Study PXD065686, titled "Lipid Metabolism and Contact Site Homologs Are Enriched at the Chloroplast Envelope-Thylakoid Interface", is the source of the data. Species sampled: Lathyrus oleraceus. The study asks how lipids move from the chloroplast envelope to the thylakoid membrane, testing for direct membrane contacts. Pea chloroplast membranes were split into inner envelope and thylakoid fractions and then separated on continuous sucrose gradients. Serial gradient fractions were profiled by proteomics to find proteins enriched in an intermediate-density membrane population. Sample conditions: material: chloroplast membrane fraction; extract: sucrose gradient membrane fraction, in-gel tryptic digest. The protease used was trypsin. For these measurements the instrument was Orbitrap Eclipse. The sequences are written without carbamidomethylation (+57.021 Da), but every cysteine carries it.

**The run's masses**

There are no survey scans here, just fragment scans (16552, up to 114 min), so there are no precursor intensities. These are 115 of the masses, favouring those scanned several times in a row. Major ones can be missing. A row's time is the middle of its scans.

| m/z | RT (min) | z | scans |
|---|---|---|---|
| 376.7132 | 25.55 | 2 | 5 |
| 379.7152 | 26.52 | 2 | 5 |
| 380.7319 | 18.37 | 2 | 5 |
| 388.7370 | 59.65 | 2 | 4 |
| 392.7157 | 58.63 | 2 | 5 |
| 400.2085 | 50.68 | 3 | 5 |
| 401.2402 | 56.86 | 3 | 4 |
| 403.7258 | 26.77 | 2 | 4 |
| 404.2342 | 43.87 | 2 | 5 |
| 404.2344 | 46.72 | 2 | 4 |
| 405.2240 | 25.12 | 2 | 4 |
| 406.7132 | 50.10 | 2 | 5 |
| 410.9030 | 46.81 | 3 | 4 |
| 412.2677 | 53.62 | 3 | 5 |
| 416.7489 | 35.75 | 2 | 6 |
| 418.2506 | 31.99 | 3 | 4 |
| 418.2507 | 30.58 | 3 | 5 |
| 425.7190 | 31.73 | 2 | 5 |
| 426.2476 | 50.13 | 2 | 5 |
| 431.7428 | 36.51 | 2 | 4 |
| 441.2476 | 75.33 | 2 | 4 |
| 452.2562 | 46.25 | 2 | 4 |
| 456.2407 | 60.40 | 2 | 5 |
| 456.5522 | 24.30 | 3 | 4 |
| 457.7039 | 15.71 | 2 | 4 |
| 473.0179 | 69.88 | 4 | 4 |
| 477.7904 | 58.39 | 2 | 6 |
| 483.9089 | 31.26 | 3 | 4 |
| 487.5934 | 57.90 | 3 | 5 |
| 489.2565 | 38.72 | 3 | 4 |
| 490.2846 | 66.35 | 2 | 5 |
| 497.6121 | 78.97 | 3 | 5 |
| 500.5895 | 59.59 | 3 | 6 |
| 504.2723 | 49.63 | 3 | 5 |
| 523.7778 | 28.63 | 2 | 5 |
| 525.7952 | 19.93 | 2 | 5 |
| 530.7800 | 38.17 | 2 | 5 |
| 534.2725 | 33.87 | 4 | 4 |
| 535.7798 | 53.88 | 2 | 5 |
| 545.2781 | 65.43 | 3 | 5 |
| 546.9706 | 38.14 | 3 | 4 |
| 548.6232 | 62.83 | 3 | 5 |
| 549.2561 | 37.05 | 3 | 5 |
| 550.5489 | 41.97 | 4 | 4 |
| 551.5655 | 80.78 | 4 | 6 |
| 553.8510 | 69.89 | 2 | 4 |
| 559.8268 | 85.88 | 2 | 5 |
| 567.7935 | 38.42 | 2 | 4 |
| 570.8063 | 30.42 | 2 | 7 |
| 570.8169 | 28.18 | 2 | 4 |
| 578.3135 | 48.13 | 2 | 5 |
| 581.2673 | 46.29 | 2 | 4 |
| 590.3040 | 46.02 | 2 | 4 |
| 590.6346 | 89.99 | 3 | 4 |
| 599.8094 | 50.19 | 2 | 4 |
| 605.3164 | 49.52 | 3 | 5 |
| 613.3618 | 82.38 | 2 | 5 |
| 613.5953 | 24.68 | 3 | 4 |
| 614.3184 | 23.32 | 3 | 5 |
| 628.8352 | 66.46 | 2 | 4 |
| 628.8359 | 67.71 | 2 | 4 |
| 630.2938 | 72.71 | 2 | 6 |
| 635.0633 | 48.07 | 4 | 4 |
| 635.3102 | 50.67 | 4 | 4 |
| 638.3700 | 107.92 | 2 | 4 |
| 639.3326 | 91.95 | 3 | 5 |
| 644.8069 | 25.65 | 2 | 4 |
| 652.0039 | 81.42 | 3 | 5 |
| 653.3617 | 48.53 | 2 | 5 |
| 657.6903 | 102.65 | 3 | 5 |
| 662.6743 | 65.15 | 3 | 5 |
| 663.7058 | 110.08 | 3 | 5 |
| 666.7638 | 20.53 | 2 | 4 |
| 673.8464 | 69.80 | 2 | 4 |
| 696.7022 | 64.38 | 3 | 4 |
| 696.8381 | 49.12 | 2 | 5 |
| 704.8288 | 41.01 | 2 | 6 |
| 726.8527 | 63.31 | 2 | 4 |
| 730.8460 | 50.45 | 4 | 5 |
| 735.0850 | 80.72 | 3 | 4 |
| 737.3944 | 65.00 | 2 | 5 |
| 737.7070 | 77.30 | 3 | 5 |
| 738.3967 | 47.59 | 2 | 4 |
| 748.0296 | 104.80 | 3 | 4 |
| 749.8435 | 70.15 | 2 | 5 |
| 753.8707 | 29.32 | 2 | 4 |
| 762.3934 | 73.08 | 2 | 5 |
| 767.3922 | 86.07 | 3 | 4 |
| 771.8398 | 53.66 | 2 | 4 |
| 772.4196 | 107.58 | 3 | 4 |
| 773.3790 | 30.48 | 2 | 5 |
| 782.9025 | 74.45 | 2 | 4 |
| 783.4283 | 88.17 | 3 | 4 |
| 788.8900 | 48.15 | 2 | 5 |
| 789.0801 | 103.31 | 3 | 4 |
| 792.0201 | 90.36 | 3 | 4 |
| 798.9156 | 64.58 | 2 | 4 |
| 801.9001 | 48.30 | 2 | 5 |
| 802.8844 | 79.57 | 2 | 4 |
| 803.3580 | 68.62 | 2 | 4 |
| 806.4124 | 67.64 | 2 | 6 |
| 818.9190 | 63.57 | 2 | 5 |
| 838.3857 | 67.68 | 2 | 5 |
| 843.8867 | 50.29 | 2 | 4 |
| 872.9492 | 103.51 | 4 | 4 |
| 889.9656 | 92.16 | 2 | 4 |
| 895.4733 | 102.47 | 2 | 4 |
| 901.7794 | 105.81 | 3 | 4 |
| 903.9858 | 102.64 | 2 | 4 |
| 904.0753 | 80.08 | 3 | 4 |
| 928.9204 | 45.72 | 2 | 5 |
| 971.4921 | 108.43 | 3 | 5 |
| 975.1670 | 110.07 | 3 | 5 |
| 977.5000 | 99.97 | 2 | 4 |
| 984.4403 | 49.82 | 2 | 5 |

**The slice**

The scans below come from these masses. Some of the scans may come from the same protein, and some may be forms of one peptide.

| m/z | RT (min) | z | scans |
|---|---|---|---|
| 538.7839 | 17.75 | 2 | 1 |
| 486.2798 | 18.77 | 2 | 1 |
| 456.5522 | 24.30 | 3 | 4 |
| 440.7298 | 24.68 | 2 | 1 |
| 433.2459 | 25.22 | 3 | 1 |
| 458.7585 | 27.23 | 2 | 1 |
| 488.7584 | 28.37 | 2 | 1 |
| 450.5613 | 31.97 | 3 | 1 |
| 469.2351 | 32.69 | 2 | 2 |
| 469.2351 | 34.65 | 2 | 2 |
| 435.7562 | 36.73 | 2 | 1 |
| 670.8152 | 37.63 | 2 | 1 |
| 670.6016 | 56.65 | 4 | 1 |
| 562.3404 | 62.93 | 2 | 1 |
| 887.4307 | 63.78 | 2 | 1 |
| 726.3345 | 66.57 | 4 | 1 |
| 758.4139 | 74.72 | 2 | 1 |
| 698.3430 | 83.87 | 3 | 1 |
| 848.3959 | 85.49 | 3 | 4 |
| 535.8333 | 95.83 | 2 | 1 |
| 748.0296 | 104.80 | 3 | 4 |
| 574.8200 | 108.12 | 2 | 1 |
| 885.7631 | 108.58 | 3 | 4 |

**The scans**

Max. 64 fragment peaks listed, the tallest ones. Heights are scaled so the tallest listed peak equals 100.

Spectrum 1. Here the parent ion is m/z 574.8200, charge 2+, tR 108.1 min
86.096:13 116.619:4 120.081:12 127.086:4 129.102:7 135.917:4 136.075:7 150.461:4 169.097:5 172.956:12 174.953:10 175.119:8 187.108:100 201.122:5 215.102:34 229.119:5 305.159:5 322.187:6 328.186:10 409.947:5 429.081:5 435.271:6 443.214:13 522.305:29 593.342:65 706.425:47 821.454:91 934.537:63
Best match: DVLDIASIFR
Probability correct: 99%
Source protein: ACT domain-containing protein (KIW84_071645, A0A9D4ZTD7)
Labelled peaks: y1 (175.119), y2 (322.187), y3 (435.271), y4 (522.305), y5 (593.342), y6 (706.425), y7 (821.454), y8 (934.537), b2 (215.102), b3 (328.186), b4 (443.214), y2-NH3 (305.159), a2 (187.108), int. SI (201.122), int. LD (229.119), imm. L/I (86.096), imm. F (120.081)

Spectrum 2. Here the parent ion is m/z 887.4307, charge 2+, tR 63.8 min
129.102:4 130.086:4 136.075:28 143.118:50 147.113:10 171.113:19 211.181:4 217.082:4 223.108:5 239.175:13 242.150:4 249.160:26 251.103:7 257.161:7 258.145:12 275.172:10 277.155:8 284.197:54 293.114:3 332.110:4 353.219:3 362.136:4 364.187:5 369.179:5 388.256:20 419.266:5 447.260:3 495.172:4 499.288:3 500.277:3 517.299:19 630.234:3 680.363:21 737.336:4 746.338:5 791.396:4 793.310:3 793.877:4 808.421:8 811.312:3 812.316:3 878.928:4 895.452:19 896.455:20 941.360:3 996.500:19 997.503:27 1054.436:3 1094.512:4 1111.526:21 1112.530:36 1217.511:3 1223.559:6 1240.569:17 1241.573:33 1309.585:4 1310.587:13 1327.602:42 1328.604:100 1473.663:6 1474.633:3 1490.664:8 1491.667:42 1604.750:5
Best match: GILYSEDTSQYELQK
Probability correct: 99%
Source protein: Protein DETOXIFICATION (KIW84_074202, A0A9D4ZY97)
Labelled peaks: y1 (147.113), y2 (275.172), y3 (388.256), y4 (517.299), y5 (680.363), y6 (808.421), y7 (895.452), y8 (996.500), y9 (1111.526), y10 (1240.569), y11 (1327.602), y12 (1490.664), b2 (171.113), b3 (284.197), b4 (447.260), y1-H2O (129.102), y1-NH3 (130.086), y2-H2O (257.161), y2-NH3 (258.145), y4-H2O (499.288), y6-NH3 (791.396), y11-H2O (1309.585), a2 (143.118), a4 (419.266), int. SE (217.082), int. YS-CO (223.108), int. LQ (242.150), int. LY-CO (249.160), int. YS (251.103), int. LY (277.155), int. YE (293.114), int. SED (332.110), int. LYS (364.187), int. YSED (495.172), imm. Y (136.075), y7 isotope (896.455)

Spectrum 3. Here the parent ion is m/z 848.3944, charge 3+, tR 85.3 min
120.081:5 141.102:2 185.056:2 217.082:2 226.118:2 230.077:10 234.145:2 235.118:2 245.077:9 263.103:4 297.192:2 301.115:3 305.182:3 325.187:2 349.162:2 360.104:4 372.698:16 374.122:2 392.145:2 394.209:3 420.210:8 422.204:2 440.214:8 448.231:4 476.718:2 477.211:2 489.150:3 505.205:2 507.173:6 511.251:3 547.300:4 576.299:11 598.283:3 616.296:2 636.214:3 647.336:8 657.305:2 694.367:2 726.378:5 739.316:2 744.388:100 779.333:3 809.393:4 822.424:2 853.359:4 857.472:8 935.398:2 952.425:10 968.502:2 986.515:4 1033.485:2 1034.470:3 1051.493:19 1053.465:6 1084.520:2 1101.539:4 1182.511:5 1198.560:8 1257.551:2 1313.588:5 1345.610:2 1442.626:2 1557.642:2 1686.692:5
Best match: N[+0.9840]NAGFPHNVVFDEDEIPAGVDASK
Probability correct: 60%
Could also be: NN[+0.9840]AGFPHNVVFDEDEIPAGVDASK, 35%
The doubt is over which residue is modified.
Source protein: Plastocyanin, chloroplastic (PETE, P16002)
Labelled peaks (first sequence): y2 (234.145), y3 (305.182), y4 (420.210), y6 (576.299), y7 (647.336), y8 (744.388), y8++ (372.698), y9 (857.472), y10 (986.515), y11 (1101.539), y13 (1345.610), b2 (230.077), b3 (301.115), b5 (505.205), b7 (739.316), b8 (853.359), b9 (952.425), b9++ (476.718), b10 (1051.493), b11 (1198.560), b12 (1313.588), b12++ (657.305), b13 (1442.626), b14++ (779.333), b15 (1686.692), y8-H2O (726.378), y10-H2O (968.502), y11-NH3 (1084.520), b9-NH3 (935.398), b10-H2O (1033.485), b10-NH3 (1034.470), a5 (477.211), int. DE-CO (217.082), int. PAG (226.118), int. PH (235.118), int. DE (245.077), int. FD (263.103), int. PAGV (325.187), int. PHN (349.162), int. DED (360.104), int. EDE (374.122), int. FDE (392.145), int. PAGVD (440.214), int. PHNV (448.231), int. DEDE (489.150), int. FDED (507.173), int. PAGVDA (511.251), int. PHNVV (547.300), int. PHNVVF (694.367), imm. F (120.081)

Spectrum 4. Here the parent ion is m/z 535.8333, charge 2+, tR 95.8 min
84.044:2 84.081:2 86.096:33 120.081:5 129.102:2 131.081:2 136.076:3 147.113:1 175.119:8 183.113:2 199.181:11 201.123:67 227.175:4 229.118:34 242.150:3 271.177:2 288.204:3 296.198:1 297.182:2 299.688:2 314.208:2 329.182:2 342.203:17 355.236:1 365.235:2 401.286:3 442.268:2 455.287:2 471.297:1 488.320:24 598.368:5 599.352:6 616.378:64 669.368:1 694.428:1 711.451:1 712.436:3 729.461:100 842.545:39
Best match: DLIIQSLLR
Probability correct: 99%
Source protein: V-type proton ATPase subunit E1 (KIW84_025396, A0A9D5B8X4)
Labelled peaks: y1 (175.119), y2 (288.204), y3 (401.286), y4 (488.320), y5 (616.378), y6 (729.461), y6++ (365.235), y7 (842.545), b2 (229.118), b3 (342.203), b4 (455.287), y2-NH3 (271.177), y4-NH3 (471.297), y5-H2O (598.368), y5-NH3 (599.352), y5-H2O++ (299.688), y6-H2O (711.451), y6-NH3 (712.436), a2 (201.123), a3 (314.208), int. LI-CO (199.181), int. LI (227.175), int. IQ (242.150), int. IQS (329.182), int. IIQ (355.236), int. IIQS (442.268), imm. Q-NH3 (84.044), imm. L/I (86.096)

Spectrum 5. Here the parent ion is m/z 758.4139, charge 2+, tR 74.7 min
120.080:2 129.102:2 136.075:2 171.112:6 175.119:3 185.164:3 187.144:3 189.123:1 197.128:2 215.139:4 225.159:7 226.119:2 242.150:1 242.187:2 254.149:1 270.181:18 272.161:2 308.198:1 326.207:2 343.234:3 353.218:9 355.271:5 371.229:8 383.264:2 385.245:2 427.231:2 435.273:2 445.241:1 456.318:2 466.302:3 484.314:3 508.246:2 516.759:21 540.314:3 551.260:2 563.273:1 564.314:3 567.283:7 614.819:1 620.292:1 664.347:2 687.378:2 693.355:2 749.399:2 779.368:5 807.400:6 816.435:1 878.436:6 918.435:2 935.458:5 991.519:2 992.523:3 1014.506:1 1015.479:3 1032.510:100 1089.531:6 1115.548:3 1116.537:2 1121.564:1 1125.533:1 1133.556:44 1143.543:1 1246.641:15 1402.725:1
Best match: IGVITPQNEEFLR
Probability correct: 99%
Source protein: DUF7887 domain-containing protein (KIW84_040311, A0A9D4X6R6)
Labelled peaks: y1 (175.119), y3 (435.273), y4 (564.314), y5 (693.355), y6 (807.400), y7 (935.458), y8 (1032.510), y8++ (516.759), y9 (1133.556), y9++ (567.283), y10 (1246.641), y12 (1402.725), b2 (171.112), b3 (270.181), b4 (383.264), b5 (484.314), y7-NH3 (918.435), y8-H2O (1014.506), y8-NH3 (1015.479), y8-NH3++ (508.246), y9-H2O (1115.548), y9-NH3 (1116.537), y10-H2O++ (614.819), y11-H2O++ (664.347), b5-H2O (466.302), a3 (242.187), a4 (355.271), a5 (456.318), parent-H2O++ (749.399), int. IT-CO (187.144), int. IT-H2O (197.128), int. IT (215.139), int. PQ (226.119), int. GVIT (371.229), imm. F (120.080)

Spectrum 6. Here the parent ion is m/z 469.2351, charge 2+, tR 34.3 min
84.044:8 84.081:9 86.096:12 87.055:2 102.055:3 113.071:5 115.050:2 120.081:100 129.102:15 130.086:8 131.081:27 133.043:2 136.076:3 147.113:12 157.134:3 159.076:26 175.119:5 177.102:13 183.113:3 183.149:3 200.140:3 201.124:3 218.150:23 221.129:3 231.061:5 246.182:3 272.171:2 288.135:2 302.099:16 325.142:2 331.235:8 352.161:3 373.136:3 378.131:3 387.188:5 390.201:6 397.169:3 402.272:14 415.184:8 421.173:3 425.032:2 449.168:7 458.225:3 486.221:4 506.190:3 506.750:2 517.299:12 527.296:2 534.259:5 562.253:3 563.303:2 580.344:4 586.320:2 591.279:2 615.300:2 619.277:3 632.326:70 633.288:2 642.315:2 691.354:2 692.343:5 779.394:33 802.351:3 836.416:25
Best match: unassigned

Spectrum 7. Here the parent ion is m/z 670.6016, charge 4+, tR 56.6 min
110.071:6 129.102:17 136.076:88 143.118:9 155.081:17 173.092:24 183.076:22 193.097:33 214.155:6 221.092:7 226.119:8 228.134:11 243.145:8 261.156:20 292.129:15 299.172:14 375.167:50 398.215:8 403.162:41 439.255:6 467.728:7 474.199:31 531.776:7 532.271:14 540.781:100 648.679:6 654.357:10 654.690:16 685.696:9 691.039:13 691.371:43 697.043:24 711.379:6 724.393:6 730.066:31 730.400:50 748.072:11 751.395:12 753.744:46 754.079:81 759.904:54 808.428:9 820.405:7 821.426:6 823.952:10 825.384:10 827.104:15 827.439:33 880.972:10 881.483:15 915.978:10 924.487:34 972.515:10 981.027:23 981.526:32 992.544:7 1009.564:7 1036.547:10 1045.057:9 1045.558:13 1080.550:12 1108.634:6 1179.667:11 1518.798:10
Best match: EAGYAVQLSNKPLLDVRPSNEHNK
Probability correct: 99%
Source protein: Rhodanese-like domain-containing protein 11 (KIW84_053472, A0A9D4WSS5)
Labelled peaks: y2 (261.156), y3 (398.215), y7 (825.384), y9 (1080.550), y9++ (540.781), y12++ (711.379), y13 (1518.798), y13++ (759.904), y14++ (823.952), y15++ (880.972), y16++ (924.487), y17++ (981.027), y17+++ (654.357), y18++ (1045.057), y18+++ (697.043), y19+++ (730.066), y20+++ (753.744), y22+++ (827.104), y1-H2O (129.102), y2-H2O (243.145), y9-H2O++ (531.776), y9-NH3++ (532.271), y13-NH3++ (751.395), y16-NH3++ (915.978), y17-NH3++ (972.515), y18-NH3++ (1036.547), b2-H2O (183.076), b4-H2O (403.162), b5-H2O (474.199), a2 (173.092), int. GY-CO (193.097), int. GY (221.092), int. VQ (228.134), int. AGY (292.129), int. AVQ (299.172), int. PLLD (439.255), imm. H (110.071), imm. Y (136.076), y17+++ isotope (654.690), y19+++ isotope (730.400), y20+++ isotope (754.079), y22+++ isotope (827.439), y17++ isotope (981.526), y18++ isotope (1045.558)

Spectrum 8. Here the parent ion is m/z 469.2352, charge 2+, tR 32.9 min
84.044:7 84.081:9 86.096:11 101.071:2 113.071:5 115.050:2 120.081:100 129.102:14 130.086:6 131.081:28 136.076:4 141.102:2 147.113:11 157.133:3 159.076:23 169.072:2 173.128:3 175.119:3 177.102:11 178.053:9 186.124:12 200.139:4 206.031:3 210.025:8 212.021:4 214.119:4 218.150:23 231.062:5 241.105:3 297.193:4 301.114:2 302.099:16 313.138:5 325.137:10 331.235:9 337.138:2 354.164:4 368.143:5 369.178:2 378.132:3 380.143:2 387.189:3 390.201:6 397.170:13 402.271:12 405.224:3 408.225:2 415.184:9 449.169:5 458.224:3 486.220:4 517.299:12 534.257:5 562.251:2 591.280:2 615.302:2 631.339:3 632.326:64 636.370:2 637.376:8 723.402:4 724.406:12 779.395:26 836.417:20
Best match: unassigned

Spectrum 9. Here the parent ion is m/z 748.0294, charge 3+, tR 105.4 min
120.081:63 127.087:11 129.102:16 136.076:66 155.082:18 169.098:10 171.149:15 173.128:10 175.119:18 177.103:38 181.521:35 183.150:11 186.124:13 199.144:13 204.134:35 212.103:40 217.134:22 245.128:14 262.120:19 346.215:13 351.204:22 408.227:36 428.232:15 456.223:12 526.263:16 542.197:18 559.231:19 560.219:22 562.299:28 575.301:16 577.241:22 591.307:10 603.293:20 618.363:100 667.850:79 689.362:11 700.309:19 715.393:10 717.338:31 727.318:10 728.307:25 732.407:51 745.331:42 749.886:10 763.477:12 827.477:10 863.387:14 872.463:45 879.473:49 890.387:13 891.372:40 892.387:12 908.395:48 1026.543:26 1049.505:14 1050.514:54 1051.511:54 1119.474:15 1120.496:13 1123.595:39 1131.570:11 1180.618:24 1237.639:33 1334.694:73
Best match: GFGGSGNPAYPGGPFFNPLGFGK
Probability correct: 99%
Source protein: Chlorophyll a-b binding protein 3, chloroplastic (lhca3, Q32904)
Labelled peaks: y2 (204.134), y3 (351.204), y4 (408.227), y6 (618.363), y7 (732.407), y8 (879.473), y9 (1026.543), y10 (1123.595), y10++ (562.299), y11 (1180.618), y12 (1237.639), y13 (1334.694), y13++ (667.850), b3 (262.120), b7 (577.241), b9 (745.331), b10 (908.395), y1-H2O (129.102), y2-H2O (186.124), b7-H2O (559.231), b9-H2O (727.318), b9-NH3 (728.307), b10-H2O (890.387), b10-NH3 (891.372), a2 (177.103), a9 (717.338), int. PG-CO (127.087), int. PG (155.082), int. PA (169.098), int. NP (212.103), int. PF-CO (217.134), int. PF (245.128), int. PGGPF (456.223), int. PFFNP (603.293), imm. F (120.081), imm. Y (136.076)

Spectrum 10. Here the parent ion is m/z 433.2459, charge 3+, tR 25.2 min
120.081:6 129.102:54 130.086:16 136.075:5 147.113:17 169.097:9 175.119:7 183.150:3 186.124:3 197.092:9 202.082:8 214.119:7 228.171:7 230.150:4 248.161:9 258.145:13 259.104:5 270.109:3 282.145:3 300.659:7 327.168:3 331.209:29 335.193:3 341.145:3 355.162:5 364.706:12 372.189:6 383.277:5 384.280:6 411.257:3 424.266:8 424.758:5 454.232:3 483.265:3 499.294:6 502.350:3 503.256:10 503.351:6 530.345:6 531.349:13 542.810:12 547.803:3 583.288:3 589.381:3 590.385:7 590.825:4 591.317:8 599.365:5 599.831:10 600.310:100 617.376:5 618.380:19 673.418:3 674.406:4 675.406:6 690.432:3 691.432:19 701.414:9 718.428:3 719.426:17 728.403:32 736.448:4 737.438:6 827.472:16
Best match: VNSGLVKPGDVGR
Probability correct: 99%
Source protein: Chlororespiratory reduction 42 (KIW84_053218, A0A9D5AIH4)
Labelled peaks: y1 (175.119), y3 (331.209), y5 (503.256), y6 (600.310), y6++ (300.659), y7 (728.403), y7++ (364.706), y8 (827.472), y10++ (499.294), y11++ (542.810), y12++ (599.831), b2 (214.119), y6-NH3 (583.288), y12-H2O++ (590.825), y12-NH3++ (591.317), b2-NH3 (197.092), b4-NH3 (341.145), b5-NH3 (454.232), a2 (186.124), int. NS (202.082), int. VK (228.171), int. SGL (258.145), int. NSG (259.104), int. PGD (270.109), int. NSGL (372.189)
Probably mixed in: RLLFSTK/2 at m/z 432.77, with y1 (147.113), y2 (248.161), y3 (335.193), b3 (383.277), b4 (530.345), b5 (617.376), b6 (718.428)

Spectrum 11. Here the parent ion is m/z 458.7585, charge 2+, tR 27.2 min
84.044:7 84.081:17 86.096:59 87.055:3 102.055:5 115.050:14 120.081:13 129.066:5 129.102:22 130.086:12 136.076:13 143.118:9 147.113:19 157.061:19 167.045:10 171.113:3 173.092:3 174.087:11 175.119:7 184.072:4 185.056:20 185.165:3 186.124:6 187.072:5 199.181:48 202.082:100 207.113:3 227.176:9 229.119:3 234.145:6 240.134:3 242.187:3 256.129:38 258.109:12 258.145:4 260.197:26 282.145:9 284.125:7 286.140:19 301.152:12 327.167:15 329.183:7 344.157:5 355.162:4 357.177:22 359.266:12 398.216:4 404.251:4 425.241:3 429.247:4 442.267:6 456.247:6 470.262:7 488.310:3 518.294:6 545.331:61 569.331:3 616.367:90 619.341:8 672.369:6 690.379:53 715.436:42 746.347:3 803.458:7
Best match: SNVAGEVLK
Probability correct: 99%
Source protein: Lipoyl-binding domain-containing protein (KIW84_021018, A0A9D5B838)
Labelled peaks: y1 (147.113), y2 (260.197), y3 (359.266), y4 (488.310), y5 (545.331), y6 (616.367), y7 (715.436), b2 (202.082), b3 (301.152), y1-H2O (129.102), y1-NH3 (130.086), y2-H2O (242.187), b2-H2O (184.072), b2-NH3 (185.056), b3-NH3 (284.125), b4-NH3 (355.162), a2 (174.087), int. AG (129.066), int. VA-CO (143.118), int. VA (171.113), int. GE (187.072), int. EV (229.119), int. AGE (258.109), int. GEV (286.140), int. VAGE (357.177), imm. E-H2O (84.044), imm. K-NH3 (84.081), imm. L/I (86.096), imm. N (87.055), imm. E (102.055)

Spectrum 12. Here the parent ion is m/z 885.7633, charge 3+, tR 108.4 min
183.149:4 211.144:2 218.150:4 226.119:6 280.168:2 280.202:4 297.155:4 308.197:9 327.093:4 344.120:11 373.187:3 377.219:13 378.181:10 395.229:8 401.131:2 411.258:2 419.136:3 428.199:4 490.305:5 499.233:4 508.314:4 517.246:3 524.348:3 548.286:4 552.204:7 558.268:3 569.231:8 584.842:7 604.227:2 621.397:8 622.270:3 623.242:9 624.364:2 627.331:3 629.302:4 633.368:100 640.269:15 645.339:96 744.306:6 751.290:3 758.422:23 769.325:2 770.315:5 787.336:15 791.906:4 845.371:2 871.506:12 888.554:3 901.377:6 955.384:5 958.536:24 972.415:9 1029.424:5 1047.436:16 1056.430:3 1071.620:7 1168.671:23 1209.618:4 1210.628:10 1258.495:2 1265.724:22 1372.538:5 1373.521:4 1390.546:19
Best match: not identified

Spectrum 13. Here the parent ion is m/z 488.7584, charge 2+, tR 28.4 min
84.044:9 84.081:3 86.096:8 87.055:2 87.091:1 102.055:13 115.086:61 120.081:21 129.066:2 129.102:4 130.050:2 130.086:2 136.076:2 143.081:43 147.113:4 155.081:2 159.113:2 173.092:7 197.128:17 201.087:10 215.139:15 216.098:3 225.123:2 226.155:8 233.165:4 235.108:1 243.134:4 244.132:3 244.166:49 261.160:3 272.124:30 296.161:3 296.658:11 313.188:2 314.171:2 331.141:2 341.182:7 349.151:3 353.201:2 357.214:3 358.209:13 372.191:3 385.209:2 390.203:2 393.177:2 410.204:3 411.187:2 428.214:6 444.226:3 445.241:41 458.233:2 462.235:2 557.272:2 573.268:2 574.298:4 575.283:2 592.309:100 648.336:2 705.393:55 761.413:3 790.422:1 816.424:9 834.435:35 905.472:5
Best match: AAEIFSNPK
Probability correct: 99%
Source protein: Glutamine synthetase leaf isozyme, chloroplastic (GS2, P08281)
Labelled peaks: y1 (147.113), y2 (244.166), y3 (358.209), y4 (445.241), y5 (592.309), y5++ (296.658), y6 (705.393), y6++ (353.201), y7 (834.435), y8 (905.472), b2 (143.081), b3 (272.124), b4 (385.209), y1-H2O (129.102), y1-NH3 (130.086), y2-H2O (226.155), y3-NH3 (341.182), y4-NH3 (428.214), y5-H2O (574.298), y5-NH3 (575.283), y7-H2O (816.424), a2 (115.086), a3 (244.132), a4 (357.214), int. AE-CO (173.092), int. AE (201.087), int. EI-CO (215.139), int. EI-H2O (225.123), int. IF-CO (233.165), int. FS (235.108), int. EI (243.134), int. IF (261.160), int. AEI-H2O (296.161), int. AEI (314.171), int. FSN-H2O (331.141), int. FSN (349.151), int. EIF-H2O (372.191), int. EIF (390.203), int. IFSN (462.235), imm. E-H2O (84.044), imm. K-NH3 (84.081), imm. L/I (86.096), imm. N (87.055), imm. E (102.055), imm. F (120.081)

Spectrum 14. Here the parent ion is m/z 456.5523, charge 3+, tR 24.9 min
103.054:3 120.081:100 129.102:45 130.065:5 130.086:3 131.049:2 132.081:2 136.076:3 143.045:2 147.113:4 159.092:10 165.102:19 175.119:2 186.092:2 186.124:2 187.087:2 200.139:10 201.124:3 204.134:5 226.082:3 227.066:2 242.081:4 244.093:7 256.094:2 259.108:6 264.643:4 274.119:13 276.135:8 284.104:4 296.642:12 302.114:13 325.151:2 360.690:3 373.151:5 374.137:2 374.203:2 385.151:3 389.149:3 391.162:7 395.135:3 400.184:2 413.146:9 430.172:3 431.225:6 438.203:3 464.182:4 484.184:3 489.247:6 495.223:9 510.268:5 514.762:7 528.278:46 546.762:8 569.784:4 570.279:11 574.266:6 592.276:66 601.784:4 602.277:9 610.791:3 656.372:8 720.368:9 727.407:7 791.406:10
Best match: FQDWAKPGSM[+15.9949]GK
Probability correct: 99%
Source protein: Chlorophyll a-b binding protein 3, chloroplastic (lhca3, Q32904)
Labelled peaks: y1 (147.113), y2 (204.134), y4 (438.203), y5 (495.223), y6 (592.276), y6++ (296.642), y7 (720.368), y7++ (360.690), y8 (791.406), y9++ (489.247), y10++ (546.762), y11++ (610.791), b2 (276.135), b3 (391.162), y1-H2O (129.102), y1-NH3 (130.086), y2-H2O (186.124), y4-CH4SO (374.203), y5-CH4SO (431.225), y6-CH4SO (528.278), y6-H2O (574.266), y6-CH4SO++ (264.643), y7-CH4SO (656.372), y8-CH4SO (727.407), y10-CH4SO++ (514.762), y11-H2O++ (601.784), b2-NH3 (259.108), b3-H2O (373.151), b3-NH3 (374.137), int. AK (200.139), int. QD (244.093), int. DW-CO (274.119), int. DW (302.114), int. PGSM[+15.9949] (389.149), int. QDW (430.172), imm. F (120.081), imm. W (159.092)

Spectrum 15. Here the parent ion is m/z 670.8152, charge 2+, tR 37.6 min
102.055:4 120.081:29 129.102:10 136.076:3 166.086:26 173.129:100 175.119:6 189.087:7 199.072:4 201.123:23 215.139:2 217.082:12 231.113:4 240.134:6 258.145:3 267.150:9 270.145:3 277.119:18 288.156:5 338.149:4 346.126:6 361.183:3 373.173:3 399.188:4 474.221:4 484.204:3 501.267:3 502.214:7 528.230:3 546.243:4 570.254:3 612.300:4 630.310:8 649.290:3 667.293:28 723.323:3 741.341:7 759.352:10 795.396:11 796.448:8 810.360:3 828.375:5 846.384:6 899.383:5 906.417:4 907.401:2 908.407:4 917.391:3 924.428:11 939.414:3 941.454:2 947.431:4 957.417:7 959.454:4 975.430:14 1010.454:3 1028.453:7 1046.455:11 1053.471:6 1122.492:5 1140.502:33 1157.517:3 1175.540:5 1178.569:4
Best match: SLSEEKPTSSEF
Probability correct: 99%
Source protein: peptidylprolyl isomerase (KIW84_046115, A0A9D4XL02)
Labelled peaks: y1 (166.086), y6 (667.293), y7 (795.396), y8 (924.428), y9 (1053.471), y10 (1140.502), b2 (201.123), b3 (288.156), b5 (546.243), b11 (1175.540), y2-H2O (277.119), y6-H2O (649.290), y8-H2O (906.417), y8-NH3 (907.401), y10-H2O (1122.492), b3-H2O (270.145), b4-H2O (399.188), b5-H2O (528.230), b9-H2O (941.454), a2 (173.129), int. TS (189.087), int. SE-H2O (199.072), int. SE (217.082), int. EK-H2O (240.134), int. EK (258.145), int. SEE (346.126), int. PTSS (373.173), int. SEEK (474.221), int. PTSSE (502.214), imm. E (102.055), imm. F (120.081)

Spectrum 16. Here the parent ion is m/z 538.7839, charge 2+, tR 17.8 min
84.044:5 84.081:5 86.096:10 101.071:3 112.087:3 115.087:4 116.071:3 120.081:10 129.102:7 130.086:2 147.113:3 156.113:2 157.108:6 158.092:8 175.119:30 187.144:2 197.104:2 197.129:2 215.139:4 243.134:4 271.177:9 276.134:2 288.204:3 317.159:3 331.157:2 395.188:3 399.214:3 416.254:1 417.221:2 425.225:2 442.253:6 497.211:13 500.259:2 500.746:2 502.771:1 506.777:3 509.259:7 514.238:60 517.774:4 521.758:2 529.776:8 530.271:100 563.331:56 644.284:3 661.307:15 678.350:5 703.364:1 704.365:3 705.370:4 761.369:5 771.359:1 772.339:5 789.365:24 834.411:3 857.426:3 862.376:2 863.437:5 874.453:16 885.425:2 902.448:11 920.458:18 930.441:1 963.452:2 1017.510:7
Best match: RGGQDFQIR
Probability correct: 99%
Source protein: PDZ domain-containing protein (KIW84_075429, A0A9D4VWN6)
Labelled peaks: y1 (175.119), y2 (288.204), y4 (563.331), y7 (863.437), y8 (920.458), b4 (399.214), b5 (514.238), b6 (661.307), b6++ (331.157), b7 (789.365), b7++ (395.188), b8 (902.448), y1-H2O (157.108), y1-NH3 (158.092), y2-NH3 (271.177), b2-NH3 (197.104), b5-NH3 (497.211), b6-NH3 (644.284), b7-H2O (771.359), b7-NH3 (772.339), b8-NH3 (885.425), a7 (761.369), a8 (874.453), parent-H2O++ (529.776), parent-NH3++ (530.271), int. FQ (276.134), imm. Q-NH3 (84.044), imm. L/I (86.096), imm. Q (101.071), imm. R-NH3 (112.087), imm. F (120.081)

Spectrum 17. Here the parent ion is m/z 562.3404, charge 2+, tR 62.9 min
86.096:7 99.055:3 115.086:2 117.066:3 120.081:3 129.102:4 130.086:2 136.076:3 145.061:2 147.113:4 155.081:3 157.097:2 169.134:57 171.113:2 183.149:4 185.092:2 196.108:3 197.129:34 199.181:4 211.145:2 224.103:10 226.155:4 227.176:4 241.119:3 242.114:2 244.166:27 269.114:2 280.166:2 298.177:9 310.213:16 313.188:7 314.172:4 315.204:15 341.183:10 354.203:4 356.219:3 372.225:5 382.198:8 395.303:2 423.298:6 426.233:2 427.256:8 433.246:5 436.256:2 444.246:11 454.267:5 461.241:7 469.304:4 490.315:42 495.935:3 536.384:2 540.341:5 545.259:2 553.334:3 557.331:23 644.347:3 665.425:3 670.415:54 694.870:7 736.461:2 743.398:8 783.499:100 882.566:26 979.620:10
Best match: GSPVIIIEAPK
Probability correct: 99%
Source protein: Chlororespiratory reduction 42 (KIW84_053218, A0A9D5AIH4)
Labelled peaks: y1 (147.113), y2 (244.166), y3 (315.204), y4 (444.246), y5 (557.331), y6 (670.415), y7 (783.499), y8 (882.566), y9 (979.620), y9++ (490.315), b2 (145.061), b3 (242.114), b4 (341.183), b5 (454.267), y1-H2O (129.102), y1-NH3 (130.086), y2-H2O (226.155), y3-NH3 (298.177), y4-H2O (426.233), b3-H2O (224.103), b5-H2O (436.256), a2 (117.066), a4 (313.188), parent-H2O++ (553.334), int. SP-CO (157.097), int. PV-CO (169.134), int. SP (185.092), int. PV (197.129), int. II-CO (199.181), int. II (227.176), int. PVI (310.213), int. IEA (314.172), int. IIE (356.219), int. PVII (423.298), int. IIEA (427.256), int. IIIE (469.304), int. PVIII (536.384), int. PVIIIE (665.425), imm. L/I (86.096)

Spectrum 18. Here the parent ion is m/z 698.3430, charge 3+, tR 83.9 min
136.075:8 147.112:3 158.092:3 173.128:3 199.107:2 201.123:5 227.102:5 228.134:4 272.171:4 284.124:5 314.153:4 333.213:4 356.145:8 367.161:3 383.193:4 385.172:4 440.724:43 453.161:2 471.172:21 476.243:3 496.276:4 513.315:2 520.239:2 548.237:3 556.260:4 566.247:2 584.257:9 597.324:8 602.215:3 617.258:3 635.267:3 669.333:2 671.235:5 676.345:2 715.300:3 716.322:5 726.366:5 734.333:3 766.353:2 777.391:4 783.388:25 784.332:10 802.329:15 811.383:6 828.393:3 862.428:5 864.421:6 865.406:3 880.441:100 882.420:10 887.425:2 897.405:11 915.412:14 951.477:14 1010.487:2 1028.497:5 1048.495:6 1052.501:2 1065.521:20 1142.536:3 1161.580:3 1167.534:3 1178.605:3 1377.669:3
Best match: ISMPEEDLLNAPGETYSVK
Probability correct: 99%
Source protein: Plastocyanin, chloroplastic (PETE, P16002)
Labelled peaks: y1 (147.112), y3 (333.213), y4 (496.276), y5 (597.324), y6 (726.366), y7 (783.388), y8 (880.441), y8++ (440.724), y9 (951.477), y9++ (476.243), y10 (1065.521), y11 (1178.605), b2 (201.123), b7 (802.329), b8 (915.412), b9 (1028.497), b10 (1142.536), y7-H2O++ (383.193), y8-H2O (862.428), y10-NH3 (1048.495), y11-NH3 (1161.580), b3-H2O (314.153), b8-H2O (897.405), b9-H2O (1010.487), a2 (173.128), int. PE-CO (199.107), int. PE (227.102), int. LN (228.134), int. PGE (284.124), int. PEE (356.145), int. PGET (385.172), int. PEED (471.172), int. PGETY (548.237), int. PEEDL (584.257), int. PGETYS (635.267), imm. Y (136.075)

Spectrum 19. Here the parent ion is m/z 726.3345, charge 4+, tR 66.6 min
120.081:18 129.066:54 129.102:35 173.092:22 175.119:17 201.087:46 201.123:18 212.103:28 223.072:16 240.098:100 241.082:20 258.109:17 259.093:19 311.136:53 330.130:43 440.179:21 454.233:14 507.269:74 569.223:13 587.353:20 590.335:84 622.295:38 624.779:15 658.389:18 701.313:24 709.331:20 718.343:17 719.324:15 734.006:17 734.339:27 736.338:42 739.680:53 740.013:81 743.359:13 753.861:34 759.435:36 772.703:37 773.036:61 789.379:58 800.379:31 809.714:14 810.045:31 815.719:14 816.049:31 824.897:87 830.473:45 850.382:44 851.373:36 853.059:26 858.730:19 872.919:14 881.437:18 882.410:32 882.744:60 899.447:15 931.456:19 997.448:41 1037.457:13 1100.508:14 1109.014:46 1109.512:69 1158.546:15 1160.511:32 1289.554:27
Best match: unidentified

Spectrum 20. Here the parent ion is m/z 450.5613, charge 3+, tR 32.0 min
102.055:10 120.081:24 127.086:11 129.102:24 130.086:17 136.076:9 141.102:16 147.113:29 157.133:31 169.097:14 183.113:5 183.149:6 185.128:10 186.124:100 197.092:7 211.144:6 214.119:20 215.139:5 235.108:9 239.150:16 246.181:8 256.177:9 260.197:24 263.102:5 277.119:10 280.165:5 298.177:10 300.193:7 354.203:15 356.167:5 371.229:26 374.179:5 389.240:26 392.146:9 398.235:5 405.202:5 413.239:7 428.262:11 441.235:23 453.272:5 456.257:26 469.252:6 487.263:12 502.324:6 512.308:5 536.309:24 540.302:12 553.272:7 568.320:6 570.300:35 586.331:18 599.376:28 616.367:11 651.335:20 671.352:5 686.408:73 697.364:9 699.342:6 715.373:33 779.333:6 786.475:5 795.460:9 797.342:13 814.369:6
Best match: VRAENEDFELK
Probability correct: 99%
Source protein: Rhodanese-like domain-containing protein 11 (KIW84_053472, A0A9D4WSS5)
Labelled peaks: y1 (147.113), y2 (260.197), y3 (389.240), y4 (536.309), y5 (651.335), b2 (256.177), b4 (456.257), b5 (570.300), b6 (699.342), b7 (814.369), y1-H2O (129.102), y1-NH3 (130.086), y3-H2O (371.229), b2-NH3 (239.150), b2-NH3++ (120.081), b5-NH3 (553.272), b7-NH3 (797.342), a4 (428.262), a6 (671.352), int. EDF (392.146), imm. E (102.055)

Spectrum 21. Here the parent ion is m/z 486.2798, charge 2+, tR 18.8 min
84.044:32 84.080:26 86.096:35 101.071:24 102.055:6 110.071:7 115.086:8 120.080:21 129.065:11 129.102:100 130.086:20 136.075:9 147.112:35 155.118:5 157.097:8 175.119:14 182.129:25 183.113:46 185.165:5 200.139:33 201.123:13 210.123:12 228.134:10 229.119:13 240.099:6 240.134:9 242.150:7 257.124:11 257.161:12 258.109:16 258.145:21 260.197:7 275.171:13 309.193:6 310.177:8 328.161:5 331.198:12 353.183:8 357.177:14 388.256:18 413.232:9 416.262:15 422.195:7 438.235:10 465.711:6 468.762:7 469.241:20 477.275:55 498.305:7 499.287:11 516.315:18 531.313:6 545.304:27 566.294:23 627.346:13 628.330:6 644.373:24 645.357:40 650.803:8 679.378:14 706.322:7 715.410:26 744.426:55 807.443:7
Best match: QVVEQLQK
Probability correct: 99%
Source protein: ACT domain-containing protein (KIW84_071645, A0A9D4ZTD7)
Labelled peaks: y1 (147.112), y2 (275.171), y3 (388.256), y4 (516.315), y5 (645.357), y6 (744.426), b2 (228.134), y1-H2O (129.102), y1-NH3 (130.086), y2-H2O (257.161), y2-NH3 (258.145), y4-H2O (498.305), y4-NH3 (499.287), y5-H2O (627.346), y5-NH3 (628.330), b2-H2O (210.123), b3-H2O (309.193), b3-NH3 (310.177), b4-H2O (438.235), b5-H2O (566.294), b6-H2O (679.378), b7-H2O (807.443), a1 (101.071), a2 (200.139), parent-H2O++ (477.275), int. VE-CO (201.123), int. VE (229.119), int. EQ-H2O (240.099), int. QL (242.150), int. EQ (258.109), int. VEQ (357.177), imm. E-H2O (84.044), imm. K-NH3 (84.080), imm. L/I (86.096), imm. E (102.055)

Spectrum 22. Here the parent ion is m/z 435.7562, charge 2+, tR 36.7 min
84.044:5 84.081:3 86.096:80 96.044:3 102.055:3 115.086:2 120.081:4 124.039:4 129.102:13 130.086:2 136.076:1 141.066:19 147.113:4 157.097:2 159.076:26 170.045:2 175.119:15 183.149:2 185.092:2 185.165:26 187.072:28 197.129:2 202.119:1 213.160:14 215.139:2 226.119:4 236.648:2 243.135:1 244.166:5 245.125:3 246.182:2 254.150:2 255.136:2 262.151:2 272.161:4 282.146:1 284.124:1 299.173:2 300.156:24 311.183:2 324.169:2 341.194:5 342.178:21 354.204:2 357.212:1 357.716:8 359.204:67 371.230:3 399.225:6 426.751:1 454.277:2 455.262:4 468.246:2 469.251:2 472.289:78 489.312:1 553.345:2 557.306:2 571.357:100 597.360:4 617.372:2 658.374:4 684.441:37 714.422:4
Best match: GEIVIPSR
Probability correct: 99%
Source protein: 50S ribosomal protein L31 (KIW84_060175, A0A9D4W1K7)
Labelled peaks: y1 (175.119), y2 (262.151), y3 (359.204), y4 (472.289), y4++ (236.648), y5 (571.357), y6 (684.441), b2 (187.072), b3 (300.156), b4 (399.225), y2-NH3 (245.125), y3-H2O (341.194), y3-NH3 (342.178), y4-H2O (454.277), y4-NH3 (455.262), y5-H2O (553.345), b3-H2O (282.146), a2 (159.076), a3 (272.161), a4 (371.230), parent-H2O++ (426.751), int. PS-CO (157.097), int. PS (185.092), int. IV-CO (185.165), int. IV (213.160), int. EI-CO (215.139), int. EI (243.135), imm. E-H2O (84.044), imm. L/I (86.096), imm. E (102.055)

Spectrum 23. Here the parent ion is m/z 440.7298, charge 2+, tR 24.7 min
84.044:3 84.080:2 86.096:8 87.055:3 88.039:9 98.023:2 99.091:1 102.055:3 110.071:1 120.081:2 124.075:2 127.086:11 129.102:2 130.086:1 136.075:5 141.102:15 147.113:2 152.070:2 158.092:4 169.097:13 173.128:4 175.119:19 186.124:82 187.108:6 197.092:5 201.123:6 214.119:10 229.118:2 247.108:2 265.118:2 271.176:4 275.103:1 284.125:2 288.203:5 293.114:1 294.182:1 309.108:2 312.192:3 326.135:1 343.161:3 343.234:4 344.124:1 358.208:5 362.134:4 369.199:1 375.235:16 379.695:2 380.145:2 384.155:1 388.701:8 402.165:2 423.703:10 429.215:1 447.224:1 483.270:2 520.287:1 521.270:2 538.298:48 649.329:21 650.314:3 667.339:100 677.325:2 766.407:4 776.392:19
Best match: NVEYSIR
Probability correct: 99%
Source protein: PDZ domain-containing protein (KIW84_075429, A0A9D4VWN6)
Labelled peaks: y1 (175.119), y2 (288.203), y3 (375.235), y4 (538.298), y5 (667.339), y6 (766.407), b2 (214.119), b3 (343.161), y1-NH3 (158.092), y2-NH3 (271.176), y3-NH3 (358.208), y4-H2O (520.287), y4-NH3 (521.270), y5-H2O (649.329), y5-NH3 (650.314), b2-NH3 (197.092), b3-NH3 (326.135), a1 (87.055), a2 (186.124), int. SI-CO (173.128), int. SI (201.123), int. VE (229.118), int. EY-CO (265.118), int. EY-H2O (275.103), int. EY (293.114), int. EYS-H2O (362.134), int. EYS (380.145), imm. E-H2O (84.044), imm. L/I (86.096), imm. E (102.055), imm. Y (136.075)

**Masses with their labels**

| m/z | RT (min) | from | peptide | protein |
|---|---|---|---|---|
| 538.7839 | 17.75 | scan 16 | RGGQDFQIR | PDZ domain-containing protein (A0A9D4VWN6) |
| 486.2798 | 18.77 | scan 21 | QVVEQLQK | ACT domain-containing protein (A0A9D4ZTD7) |
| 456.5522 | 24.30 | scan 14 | FQDWAKPGSM[+15.9949]GK | lhca3 |
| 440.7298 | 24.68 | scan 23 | NVEYSIR | PDZ domain-containing protein (A0A9D4VWN6) |
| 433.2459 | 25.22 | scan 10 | VNSGLVKPGDVGR | Chlororespiratory reduction 42 (A0A9D5AIH4) |
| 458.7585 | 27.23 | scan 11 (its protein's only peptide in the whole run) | SNVAGEVLK | Lipoyl-binding domain-containing protein (A0A9D5B838) (rests on one peptide) |
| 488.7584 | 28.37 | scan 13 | AAEIFSNPK | GS2 |
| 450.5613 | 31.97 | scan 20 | VRAENEDFELK | Rhodanese-like domain-containing protein 11 (A0A9D4WSS5) |
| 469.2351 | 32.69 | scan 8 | unknown | - |
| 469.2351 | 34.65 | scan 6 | unknown | - |
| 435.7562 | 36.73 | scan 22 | GEIVIPSR | 50S ribosomal protein L31 (A0A9D4W1K7) |
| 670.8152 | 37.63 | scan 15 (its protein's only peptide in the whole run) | SLSEEKPTSSEF | peptidylprolyl isomerase (A0A9D4XL02) (rests on one peptide) |
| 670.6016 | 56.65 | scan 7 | EAGYAVQLSNKPLLDVRPSNEHNK | Rhodanese-like domain-containing protein 11 (A0A9D4WSS5) |
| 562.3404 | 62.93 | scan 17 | GSPVIIIEAPK | Chlororespiratory reduction 42 (A0A9D5AIH4) |
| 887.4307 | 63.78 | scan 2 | GILYSEDTSQYELQK | Protein DETOXIFICATION (A0A9D4ZY97) |
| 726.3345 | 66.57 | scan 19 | unknown | - |
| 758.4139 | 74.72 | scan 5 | IGVITPQNEEFLR | DUF7887 domain-containing protein (A0A9D4X6R6) |
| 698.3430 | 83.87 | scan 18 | ISMPEEDLLNAPGETYSVK | PETE |
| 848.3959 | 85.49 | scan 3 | N[+0.9840]NAGFPHNVVFDEDEIPAGVDASK (site uncertain) | PETE |
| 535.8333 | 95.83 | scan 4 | DLIIQSLLR | V-type proton ATPase subunit E1 (A0A9D5B8X4) |
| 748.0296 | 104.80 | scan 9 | GFGGSGNPAYPGGPFFNPLGFGK | lhca3 |
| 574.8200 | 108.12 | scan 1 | DVLDIASIFR | ACT domain-containing protein (A0A9D4ZTD7) |
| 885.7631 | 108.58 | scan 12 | unknown | - |

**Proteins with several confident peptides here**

- Scans 1 and 21: 2 peptides of ACT domain-containing protein (KIW84_071645, A0A9D4ZTD7). These scans cover residues 126-133 and 402-411 of its 474 residues.
- Scans 3 and 18: 2 peptides of Plastocyanin, chloroplastic (PETE, P16002). These scans cover residues 100-142 of its 168 residues.
- Scans 7 and 20: 2 peptides of Rhodanese-like domain-containing protein 11 (KIW84_053472, A0A9D4WSS5). These scans cover residues 55-65 and 93-116 of its 290 residues.
- Scans 9 and 14: 2 peptides of Chlorophyll a-b binding protein 3, chloroplastic (lhca3, Q32904). These scans cover residues 173-184 and 193-215 of its 275 residues.
- Scans 10 and 17: 2 peptides of Chlororespiratory reduction 42 (KIW84_053218, A0A9D5AIH4). These scans cover residues 57-67 and 80-92 of its 124 residues.
- Scans 16 and 23: 2 peptides of PDZ domain-containing protein (KIW84_075429, A0A9D4VWN6). These scans cover residues 136-142 and 273-281 of its 448 residues.